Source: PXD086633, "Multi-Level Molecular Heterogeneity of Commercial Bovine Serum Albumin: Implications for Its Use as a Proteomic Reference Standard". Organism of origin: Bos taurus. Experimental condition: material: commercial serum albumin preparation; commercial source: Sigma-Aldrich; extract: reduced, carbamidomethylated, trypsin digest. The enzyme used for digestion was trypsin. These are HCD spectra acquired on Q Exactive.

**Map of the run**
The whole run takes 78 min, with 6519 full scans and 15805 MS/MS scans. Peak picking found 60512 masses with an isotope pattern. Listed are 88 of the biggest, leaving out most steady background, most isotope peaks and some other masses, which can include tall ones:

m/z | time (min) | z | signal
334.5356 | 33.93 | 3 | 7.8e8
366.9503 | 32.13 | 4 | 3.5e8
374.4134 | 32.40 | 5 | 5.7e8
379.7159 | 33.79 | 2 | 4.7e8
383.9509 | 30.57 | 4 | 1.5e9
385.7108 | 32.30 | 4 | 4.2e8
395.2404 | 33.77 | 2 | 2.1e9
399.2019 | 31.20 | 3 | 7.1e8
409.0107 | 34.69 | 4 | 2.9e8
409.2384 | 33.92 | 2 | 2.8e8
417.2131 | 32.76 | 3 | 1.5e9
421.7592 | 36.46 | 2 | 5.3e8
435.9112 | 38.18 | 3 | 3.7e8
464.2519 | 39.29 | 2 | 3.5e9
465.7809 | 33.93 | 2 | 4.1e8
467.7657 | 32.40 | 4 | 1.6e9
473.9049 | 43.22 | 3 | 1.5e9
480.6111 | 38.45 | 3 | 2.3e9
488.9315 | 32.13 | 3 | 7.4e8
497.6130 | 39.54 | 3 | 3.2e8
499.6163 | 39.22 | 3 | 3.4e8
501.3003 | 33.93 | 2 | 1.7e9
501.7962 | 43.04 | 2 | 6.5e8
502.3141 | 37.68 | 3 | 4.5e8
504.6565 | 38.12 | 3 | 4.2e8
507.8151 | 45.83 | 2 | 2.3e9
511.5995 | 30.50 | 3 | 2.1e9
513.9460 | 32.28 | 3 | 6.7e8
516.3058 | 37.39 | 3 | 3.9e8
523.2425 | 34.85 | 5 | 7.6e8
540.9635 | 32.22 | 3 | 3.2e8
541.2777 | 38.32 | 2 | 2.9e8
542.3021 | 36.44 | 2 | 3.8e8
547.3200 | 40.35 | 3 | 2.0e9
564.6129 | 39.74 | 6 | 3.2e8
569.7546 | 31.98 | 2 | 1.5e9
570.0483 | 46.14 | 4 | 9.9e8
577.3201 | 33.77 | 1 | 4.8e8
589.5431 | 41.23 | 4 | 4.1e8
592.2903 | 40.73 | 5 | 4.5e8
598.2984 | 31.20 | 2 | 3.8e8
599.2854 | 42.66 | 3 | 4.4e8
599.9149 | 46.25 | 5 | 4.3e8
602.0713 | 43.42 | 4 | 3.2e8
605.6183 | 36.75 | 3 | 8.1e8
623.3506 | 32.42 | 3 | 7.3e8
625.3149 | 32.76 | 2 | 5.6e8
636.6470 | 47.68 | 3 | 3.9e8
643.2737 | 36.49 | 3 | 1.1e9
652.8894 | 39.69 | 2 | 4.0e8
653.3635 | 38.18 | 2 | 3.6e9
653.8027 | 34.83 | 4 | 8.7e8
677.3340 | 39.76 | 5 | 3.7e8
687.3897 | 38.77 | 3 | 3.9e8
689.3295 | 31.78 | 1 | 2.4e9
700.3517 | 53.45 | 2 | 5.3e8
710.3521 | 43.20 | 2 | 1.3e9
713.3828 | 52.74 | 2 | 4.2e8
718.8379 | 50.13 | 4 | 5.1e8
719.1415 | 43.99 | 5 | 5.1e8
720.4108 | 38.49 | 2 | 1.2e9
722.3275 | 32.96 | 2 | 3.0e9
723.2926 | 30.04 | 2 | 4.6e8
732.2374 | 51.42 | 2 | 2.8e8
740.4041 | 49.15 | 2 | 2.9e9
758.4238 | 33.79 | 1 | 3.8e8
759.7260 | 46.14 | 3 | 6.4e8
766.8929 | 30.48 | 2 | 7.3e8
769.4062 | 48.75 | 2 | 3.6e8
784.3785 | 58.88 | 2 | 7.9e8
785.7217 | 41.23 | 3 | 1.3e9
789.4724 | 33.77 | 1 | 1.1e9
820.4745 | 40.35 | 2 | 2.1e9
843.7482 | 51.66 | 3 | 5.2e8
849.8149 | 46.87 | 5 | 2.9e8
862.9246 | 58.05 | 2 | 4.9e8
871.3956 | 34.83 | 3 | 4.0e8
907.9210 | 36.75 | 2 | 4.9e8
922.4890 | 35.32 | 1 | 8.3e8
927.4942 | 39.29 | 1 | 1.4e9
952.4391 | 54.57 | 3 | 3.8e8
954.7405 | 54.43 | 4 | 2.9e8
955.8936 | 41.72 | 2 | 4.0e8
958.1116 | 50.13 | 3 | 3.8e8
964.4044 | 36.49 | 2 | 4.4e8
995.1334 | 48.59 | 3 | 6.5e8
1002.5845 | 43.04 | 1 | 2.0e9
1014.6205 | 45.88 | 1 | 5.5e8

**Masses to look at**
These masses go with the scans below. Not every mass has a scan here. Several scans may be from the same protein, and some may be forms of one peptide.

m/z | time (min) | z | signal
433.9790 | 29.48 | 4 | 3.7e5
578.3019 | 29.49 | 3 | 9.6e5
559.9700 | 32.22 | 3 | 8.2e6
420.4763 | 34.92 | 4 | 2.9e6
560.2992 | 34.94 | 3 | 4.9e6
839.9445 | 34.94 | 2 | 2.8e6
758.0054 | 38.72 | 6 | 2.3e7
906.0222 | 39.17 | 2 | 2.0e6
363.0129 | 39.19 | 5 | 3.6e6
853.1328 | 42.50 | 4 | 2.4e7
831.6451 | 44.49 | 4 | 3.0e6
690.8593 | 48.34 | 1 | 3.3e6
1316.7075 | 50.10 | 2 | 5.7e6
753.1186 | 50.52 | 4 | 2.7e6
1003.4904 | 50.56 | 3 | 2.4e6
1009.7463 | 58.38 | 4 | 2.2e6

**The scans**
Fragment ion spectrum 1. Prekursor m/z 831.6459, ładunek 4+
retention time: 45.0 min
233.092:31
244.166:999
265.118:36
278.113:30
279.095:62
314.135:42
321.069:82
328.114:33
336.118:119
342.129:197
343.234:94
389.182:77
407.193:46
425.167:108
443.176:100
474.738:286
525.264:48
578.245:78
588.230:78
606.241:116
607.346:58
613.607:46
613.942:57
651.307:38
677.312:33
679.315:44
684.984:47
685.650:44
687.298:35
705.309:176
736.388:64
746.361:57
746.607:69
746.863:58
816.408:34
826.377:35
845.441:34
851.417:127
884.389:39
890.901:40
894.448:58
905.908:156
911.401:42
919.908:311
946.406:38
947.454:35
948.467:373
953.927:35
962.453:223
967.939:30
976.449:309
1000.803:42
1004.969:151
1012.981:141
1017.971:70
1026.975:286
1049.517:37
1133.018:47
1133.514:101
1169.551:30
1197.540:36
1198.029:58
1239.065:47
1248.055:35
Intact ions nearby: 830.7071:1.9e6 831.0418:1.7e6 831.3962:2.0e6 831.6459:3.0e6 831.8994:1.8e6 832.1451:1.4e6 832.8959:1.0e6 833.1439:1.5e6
Interpretation: unknown

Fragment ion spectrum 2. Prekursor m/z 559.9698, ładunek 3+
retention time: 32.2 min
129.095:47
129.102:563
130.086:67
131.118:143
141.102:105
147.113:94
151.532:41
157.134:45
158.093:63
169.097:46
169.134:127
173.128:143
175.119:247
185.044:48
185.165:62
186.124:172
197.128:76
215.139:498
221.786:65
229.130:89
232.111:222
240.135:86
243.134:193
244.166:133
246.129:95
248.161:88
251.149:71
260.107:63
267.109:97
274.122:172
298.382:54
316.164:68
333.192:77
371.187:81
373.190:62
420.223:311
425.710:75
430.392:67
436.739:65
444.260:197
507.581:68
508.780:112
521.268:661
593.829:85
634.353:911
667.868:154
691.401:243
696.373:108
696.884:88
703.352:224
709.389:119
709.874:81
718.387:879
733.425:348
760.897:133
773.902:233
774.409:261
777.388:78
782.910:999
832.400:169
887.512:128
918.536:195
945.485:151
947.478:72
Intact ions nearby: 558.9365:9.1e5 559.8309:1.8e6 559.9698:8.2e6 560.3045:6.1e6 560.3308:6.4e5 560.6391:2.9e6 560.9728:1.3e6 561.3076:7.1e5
Interpretation: IETMREK[Carbamidomethyl]VLTSSAR
Posterior probability: 60%
Other contenders: IETMRE[Carbamidomethyl]KVLTSSAR (confidence 10%); another sequence or form (confidence 30%)
The peaks do not settle the modification site.
From: a variant or close relative of Albumin (ALB, P02769), if the peptide is right
Peak labels for the leading candidate:
y13^2 782.910
y6 634.353
y12^2 718.387
y5 521.268
a2 215.139
y7 733.425
y4 420.223
y13-H2O^2 M+1 774.409
y1 175.119
y13-H2O^2 773.902
y8 918.536
b2 243.134
y11^2 667.868
b7 945.485
y12-H2O^2 709.389
y2-NH3 229.130
y10-NH3^2 593.829
y12-NH3^2 709.874
y3 333.192
b5^2 316.164
y1-NH3 158.093

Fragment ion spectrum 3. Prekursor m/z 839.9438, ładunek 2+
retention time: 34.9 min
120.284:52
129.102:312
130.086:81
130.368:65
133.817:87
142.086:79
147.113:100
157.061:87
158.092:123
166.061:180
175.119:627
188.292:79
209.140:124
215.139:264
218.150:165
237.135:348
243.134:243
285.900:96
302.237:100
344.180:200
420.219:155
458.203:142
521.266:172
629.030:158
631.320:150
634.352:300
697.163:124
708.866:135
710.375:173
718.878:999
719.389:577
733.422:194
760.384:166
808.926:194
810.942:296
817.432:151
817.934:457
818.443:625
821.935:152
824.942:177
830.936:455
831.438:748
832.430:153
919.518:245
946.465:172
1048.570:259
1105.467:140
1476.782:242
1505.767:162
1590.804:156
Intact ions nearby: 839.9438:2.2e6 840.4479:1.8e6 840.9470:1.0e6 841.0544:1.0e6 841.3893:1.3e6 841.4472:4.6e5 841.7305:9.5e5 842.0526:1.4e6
Interpretation: IETM[Oxidation]REK[Acetyl]VLTSSAR
Posterior probability: 90%
Other contenders: none found
From: a variant or close relative of Albumin (ALB, P02769)
Peak labels:
y12^2 718.878
precursor-NH3^2 831.438
y1 175.119
precursor-H2O^2 830.936
y6 634.352
a2 215.139
b2 243.134
b3 344.180
y7 733.422
b7 946.465
y5 521.266
y4 420.219
y1-NH3 158.092

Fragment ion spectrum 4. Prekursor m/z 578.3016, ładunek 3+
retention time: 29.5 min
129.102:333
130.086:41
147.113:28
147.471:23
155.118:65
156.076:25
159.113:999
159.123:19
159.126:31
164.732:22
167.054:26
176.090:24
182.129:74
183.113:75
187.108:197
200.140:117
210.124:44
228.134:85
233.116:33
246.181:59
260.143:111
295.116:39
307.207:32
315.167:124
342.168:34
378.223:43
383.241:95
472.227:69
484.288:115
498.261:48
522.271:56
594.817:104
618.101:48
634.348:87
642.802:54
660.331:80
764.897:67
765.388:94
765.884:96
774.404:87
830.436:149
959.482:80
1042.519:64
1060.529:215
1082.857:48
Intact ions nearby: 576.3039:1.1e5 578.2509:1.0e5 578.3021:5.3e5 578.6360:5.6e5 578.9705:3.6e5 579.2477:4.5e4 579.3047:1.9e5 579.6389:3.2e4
Interpretation: SVQVMKTEGSTTTHVK
Posterior probability: 99%
Other contenders: none found
From: a variant or close relative of Kininogen-2 (KNG2, P01045)
Peak labels:
a2 159.113
y1-H2O 129.102
y10 1060.529
b2 187.108
y8 830.436
b3 315.167
internal-VQ-CO 200.140
y4 484.288
internal-MK 260.143
y11^2 594.817
y14-NH3^2 M+1 765.884
y3 383.241
y14-NH3^2 765.388
internal-VQ 228.134
y9 959.482
y12^2 660.331
b9-NH3^2 472.227
y14-H2O^2 764.897
y10-H2O 1042.519
y2 246.181
y1-NH3 130.086
y1 147.113

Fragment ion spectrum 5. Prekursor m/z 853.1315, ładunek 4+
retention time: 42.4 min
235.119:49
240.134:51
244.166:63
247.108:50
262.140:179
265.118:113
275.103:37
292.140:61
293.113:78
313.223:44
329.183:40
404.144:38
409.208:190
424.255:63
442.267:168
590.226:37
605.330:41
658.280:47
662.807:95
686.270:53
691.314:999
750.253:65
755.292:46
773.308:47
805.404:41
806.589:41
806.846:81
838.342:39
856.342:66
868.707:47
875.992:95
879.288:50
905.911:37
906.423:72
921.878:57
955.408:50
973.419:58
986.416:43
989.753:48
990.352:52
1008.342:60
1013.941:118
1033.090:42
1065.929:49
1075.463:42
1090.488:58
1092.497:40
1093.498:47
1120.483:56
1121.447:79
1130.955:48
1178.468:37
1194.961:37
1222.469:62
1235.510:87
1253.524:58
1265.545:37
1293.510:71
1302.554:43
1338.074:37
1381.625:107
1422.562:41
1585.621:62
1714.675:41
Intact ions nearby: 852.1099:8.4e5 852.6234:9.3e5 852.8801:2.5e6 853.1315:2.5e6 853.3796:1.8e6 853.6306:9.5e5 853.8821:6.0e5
Interpretation: LAKEYEATLEEC[Carbamidomethyl]C[Carbamidomethyl]AK[Formyl]DDQHAC[Carbamidomethyl]YSTVFDK
Posterior probability: 25%
Other contenders: another sequence or form (confidence 75%)
From: a variant or close relative of Albumin (ALB, P02769), if the peptide is right
Peak labels:
y3 409.208
y2 262.140
b4 442.267
b4-H2O 424.255
y9 1090.488
y16^3 658.280
b3 313.223
y25^3 1033.090
b5 605.330
b7 805.404

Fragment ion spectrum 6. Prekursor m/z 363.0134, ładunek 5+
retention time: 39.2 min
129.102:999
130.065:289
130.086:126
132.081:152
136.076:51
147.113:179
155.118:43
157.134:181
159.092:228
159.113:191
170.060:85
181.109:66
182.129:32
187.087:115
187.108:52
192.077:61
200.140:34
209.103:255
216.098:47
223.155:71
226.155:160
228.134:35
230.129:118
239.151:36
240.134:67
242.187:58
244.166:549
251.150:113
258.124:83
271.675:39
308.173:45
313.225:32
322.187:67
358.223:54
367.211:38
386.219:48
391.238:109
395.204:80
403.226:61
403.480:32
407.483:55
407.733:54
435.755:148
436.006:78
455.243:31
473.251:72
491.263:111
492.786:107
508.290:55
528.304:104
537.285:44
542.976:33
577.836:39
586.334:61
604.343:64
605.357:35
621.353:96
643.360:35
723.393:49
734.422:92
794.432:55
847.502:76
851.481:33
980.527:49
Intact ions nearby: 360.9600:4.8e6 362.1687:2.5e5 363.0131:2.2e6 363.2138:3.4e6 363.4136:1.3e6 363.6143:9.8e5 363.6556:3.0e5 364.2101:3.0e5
Interpretation: ALKAWSVAHLSQKFPK
Posterior probability: 75%
Other contenders: another sequence or form (confidence 25%)
Peak labels:
y1-H2O 129.102
y2 244.166
Imm-W 159.092
a2 157.134
y1 147.113
y2-H2O 226.155
y1-NH3 130.086
internal-SQKF 491.263
y3 391.238
y8^2 492.786
y9^2 528.304
y11^2 621.353
y6 734.422
internal-SVAH 395.204
y7 847.502
internal-KAWS 473.251
b9^3 322.187
internal-KAW 386.219
internal-VAH 308.173
y10^2 577.836
y14^3 542.976
b3 313.225

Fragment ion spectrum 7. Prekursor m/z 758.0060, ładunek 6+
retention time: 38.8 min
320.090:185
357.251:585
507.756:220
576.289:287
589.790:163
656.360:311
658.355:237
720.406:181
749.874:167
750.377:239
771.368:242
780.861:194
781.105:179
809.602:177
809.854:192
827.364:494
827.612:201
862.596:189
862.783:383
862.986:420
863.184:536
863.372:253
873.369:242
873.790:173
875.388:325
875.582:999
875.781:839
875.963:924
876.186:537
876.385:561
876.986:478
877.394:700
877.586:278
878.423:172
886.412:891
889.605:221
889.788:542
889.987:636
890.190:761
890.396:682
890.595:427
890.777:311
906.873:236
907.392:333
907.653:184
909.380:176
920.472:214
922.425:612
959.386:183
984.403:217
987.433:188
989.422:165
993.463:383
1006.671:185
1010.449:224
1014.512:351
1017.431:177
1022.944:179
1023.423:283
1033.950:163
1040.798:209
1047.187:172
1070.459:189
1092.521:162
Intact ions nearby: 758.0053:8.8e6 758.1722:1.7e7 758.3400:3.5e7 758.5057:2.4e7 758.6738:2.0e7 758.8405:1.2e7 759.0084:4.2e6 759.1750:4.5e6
Interpretation: no peptide assigned

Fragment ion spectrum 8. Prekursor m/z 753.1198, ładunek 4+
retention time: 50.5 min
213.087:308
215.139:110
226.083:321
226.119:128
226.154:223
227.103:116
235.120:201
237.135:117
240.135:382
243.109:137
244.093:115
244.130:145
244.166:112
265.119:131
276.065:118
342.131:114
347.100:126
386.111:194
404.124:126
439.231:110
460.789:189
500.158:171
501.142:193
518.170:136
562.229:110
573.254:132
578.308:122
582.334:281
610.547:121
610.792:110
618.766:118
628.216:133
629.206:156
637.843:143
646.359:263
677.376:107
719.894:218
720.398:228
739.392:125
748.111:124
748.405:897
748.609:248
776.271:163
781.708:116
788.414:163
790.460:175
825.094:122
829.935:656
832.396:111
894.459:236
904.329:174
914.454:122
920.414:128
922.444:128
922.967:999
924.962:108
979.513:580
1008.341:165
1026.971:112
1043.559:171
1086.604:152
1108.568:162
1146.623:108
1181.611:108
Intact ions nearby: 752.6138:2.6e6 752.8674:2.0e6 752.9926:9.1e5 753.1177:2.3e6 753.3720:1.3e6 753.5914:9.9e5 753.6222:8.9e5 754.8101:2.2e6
Interpretation: QNC[Carbamidomethyl]DQFEKLGEYGFQNELIVRYTR isolated at M+2
Posterior probability: 99%
Other contenders: none found
From: a variant or close relative of Albumin (ALB, P02769)
Peak labels:
y15^2 922.967
y12^2 748.405
y13^2 829.935
y16^2 979.513
b2-NH3 226.083
y9^2 582.334
y10^2 646.359
y14^2 894.459
y11^2 M+1 720.398
y11^2 719.894
b3-NH3 386.111
b4-NH3 501.142
y7^2 460.789
y6-NH3 790.460
b7-H2O 904.329
y17^2 1043.559
b4-H2O 500.158
b6-NH3 776.271
b5-NH3 629.206
y10-NH3^2 637.843
b2 243.109
b4 518.170
b5-H2O 628.216
b9-H2O^2 573.254
internal-YT 265.119
y22^3 922.444
internal-C[Carbamidomethyl]DQ 404.124
y12-H2O^2 739.392
precursor-H2O^4 748.111
y15-NH3^2 914.454
y4-NH3 578.308
internal-C[Carbamidomethyl]D 276.065
internal-DQ 244.093
y3 439.231
y19^2 1181.611
y9-NH3 1146.623
y5-NH3 677.376

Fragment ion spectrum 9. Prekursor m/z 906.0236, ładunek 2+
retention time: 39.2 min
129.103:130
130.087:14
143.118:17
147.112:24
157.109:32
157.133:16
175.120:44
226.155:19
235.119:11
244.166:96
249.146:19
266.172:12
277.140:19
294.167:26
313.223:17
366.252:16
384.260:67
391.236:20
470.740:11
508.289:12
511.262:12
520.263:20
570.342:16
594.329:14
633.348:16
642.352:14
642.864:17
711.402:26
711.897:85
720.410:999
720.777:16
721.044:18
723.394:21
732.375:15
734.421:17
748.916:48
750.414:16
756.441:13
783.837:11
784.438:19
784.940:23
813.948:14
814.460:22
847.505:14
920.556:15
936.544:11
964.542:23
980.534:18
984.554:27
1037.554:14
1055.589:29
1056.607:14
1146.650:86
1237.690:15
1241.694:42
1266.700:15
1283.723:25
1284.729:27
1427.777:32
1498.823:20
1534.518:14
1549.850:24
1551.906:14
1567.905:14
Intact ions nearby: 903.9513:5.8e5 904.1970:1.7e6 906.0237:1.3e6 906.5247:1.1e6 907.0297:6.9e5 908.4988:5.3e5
Interpretation: ALKAWSVAHLSQKFPK
Posterior probability: 75%
Other contenders: another sequence or form (confidence 25%)
Peak labels:
y1-H2O 129.103
y2 244.166
b11-H2O 1146.650
b4 384.260
y11 1241.694
y12 1427.777
y9 1055.589
y8 984.554
b14-H2O 1549.850
y1 147.112
b9 964.542
b14^2 M+1 784.940
y13 1498.823
y3 391.236
y2-H2O 226.155
b14^2 784.438
y6 734.421
b3 313.223
b5 570.342
b4-H2O 366.252
a2 157.133
b14 1567.905
y14^2 813.948
y7 847.505
y1-NH3 130.087
b7 756.441
a9 936.544

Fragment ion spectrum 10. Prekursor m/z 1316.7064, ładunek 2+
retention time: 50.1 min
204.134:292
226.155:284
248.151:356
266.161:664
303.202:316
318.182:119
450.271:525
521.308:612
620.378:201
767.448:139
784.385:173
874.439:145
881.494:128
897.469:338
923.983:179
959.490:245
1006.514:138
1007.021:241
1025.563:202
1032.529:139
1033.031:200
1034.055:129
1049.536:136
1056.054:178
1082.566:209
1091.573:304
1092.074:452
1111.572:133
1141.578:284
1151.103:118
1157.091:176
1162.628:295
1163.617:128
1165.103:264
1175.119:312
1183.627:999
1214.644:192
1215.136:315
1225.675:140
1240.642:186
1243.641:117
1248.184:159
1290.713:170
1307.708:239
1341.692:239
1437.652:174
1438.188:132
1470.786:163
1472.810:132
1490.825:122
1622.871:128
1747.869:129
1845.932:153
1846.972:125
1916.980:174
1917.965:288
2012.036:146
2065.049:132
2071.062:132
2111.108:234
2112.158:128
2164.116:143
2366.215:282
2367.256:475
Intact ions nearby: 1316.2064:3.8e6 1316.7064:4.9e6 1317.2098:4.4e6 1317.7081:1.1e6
Interpretation: HKPKATEEQLKTVMENFVAFVGK isolated at M+1
Posterior probability: 99%
Other contenders: none found
From: a variant or close relative of Albumin (ALB, P02769)
Peak labels:
y21^2 1183.627
b2 266.161
y5 521.308
y4 450.271
b19^2 M+1 1092.074
b2-H2O 248.151
y3 303.202
b21^2 M+1 1215.136
y21-NH3^2 1175.119
b19^2 1091.573
b10 1162.628
y2 204.134
internal-KP 226.155
y10 1141.578
y21 2366.215
b20^2 1165.103
b17^2 M+1 1007.021
precursor-NH3^2 1307.708
y12 1341.692
b18 2111.108
b19-H2O^2 1082.566
y6 620.378
b21^2 1214.644
y11 1240.642
b16-H2O^2 923.983
b18^2 1056.054
b11 1290.713
b17 2012.036
b19-H2O 2164.116
y7 767.448
b9-NH3 1032.529
b17^2 1006.514
b9 1049.536
b13-H2O 1472.810
y8 881.494
b16-H2O 1846.972
b13 1490.825
internal-FVA 318.182

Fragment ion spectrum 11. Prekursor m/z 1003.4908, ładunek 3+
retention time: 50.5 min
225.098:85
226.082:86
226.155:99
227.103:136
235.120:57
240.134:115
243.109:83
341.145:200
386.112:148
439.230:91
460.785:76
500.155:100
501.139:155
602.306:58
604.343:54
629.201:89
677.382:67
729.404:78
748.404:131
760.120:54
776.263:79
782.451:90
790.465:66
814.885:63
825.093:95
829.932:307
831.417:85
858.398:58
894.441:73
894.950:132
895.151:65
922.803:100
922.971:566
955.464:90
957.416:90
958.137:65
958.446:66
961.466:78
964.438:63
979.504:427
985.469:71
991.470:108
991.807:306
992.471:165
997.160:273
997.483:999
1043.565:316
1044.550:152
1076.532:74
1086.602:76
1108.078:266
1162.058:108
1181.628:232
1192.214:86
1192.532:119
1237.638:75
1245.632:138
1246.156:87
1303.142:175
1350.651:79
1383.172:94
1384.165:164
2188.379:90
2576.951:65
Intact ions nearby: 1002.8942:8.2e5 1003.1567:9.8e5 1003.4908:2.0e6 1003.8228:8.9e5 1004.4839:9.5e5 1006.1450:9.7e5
Interpretation: QNC[Carbamidomethyl]DQFEKLGEYGFQNELIVRYTR isolated at M+1
Posterior probability: 99%
Other contenders: none found
From: a variant or close relative of Albumin (ALB, P02769)
Peak labels:
precursor-NH3^3 997.483
y15^2 922.971
y16^2 979.504
y17^2 1043.565
y13^2 829.932
precursor-H2O^3 997.160
y18^2 1108.078
y19^2 1181.628
y21^2 1303.142
b4-NH3 501.139
b3-NH3 386.112
y20^2 1245.632
y14^2 M+1 894.950
y12^2 748.404
b4-H2O 500.155
y22^2 1383.172
y3 439.230
b5-NH3 629.201
b2-NH3 226.082
b2-H2O 225.098
b2 243.109
b6-NH3 776.263
y7^2 460.785
y14^2 894.441
y5-NH3 677.382
y6-NH3 790.465

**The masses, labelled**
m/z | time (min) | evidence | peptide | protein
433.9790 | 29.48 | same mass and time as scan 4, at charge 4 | SVQVMKTEGSTTTHVK | a variant or close relative of KNG2
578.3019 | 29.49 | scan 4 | SVQVMKTEGSTTTHVK | a variant or close relative of KNG2
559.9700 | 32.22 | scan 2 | IETMREK[Carbamidomethyl]VLTSSAR (uncertain) | a variant or close relative of ALB, if the peptide is right
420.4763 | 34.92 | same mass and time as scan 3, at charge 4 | IETM[Oxidation]REK[Acetyl]VLTSSAR | a variant or close relative of ALB
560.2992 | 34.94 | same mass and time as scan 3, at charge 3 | IETM[Oxidation]REK[Acetyl]VLTSSAR | a variant or close relative of ALB
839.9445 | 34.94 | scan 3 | IETM[Oxidation]REK[Acetyl]VLTSSAR | a variant or close relative of ALB
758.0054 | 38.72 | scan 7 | unassigned | -
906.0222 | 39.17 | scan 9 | ALKAWSVAHLSQKFPK (uncertain) | -
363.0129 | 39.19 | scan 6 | ALKAWSVAHLSQKFPK (uncertain) | -
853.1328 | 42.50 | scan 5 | LAKEYEATLEEC[Carbamidomethyl]C[Carbamidomethyl]AK[Formyl]DDQHAC[Carbamidomethyl]YSTVFDK (only a guess) | a variant or close relative of ALB, if the peptide is right
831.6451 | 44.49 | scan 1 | unassigned | -
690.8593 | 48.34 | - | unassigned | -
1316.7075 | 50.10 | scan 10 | HKPKATEEQLKTVMENFVAFVGK isolated at M+1 | a variant or close relative of ALB
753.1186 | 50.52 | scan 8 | QNC[Carbamidomethyl]DQFEKLGEYGFQNELIVRYTR isolated at M+2 | a variant or close relative of ALB
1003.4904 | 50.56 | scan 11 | QNC[Carbamidomethyl]DQFEKLGEYGFQNELIVRYTR isolated at M+1 | a variant or close relative of ALB
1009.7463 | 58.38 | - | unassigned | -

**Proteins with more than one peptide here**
- Scans 3, 8, 10 and 11: 3 peptides of Albumin (ALB, P02769) or of its close relatives. Scans 2 and 5 may belong here too.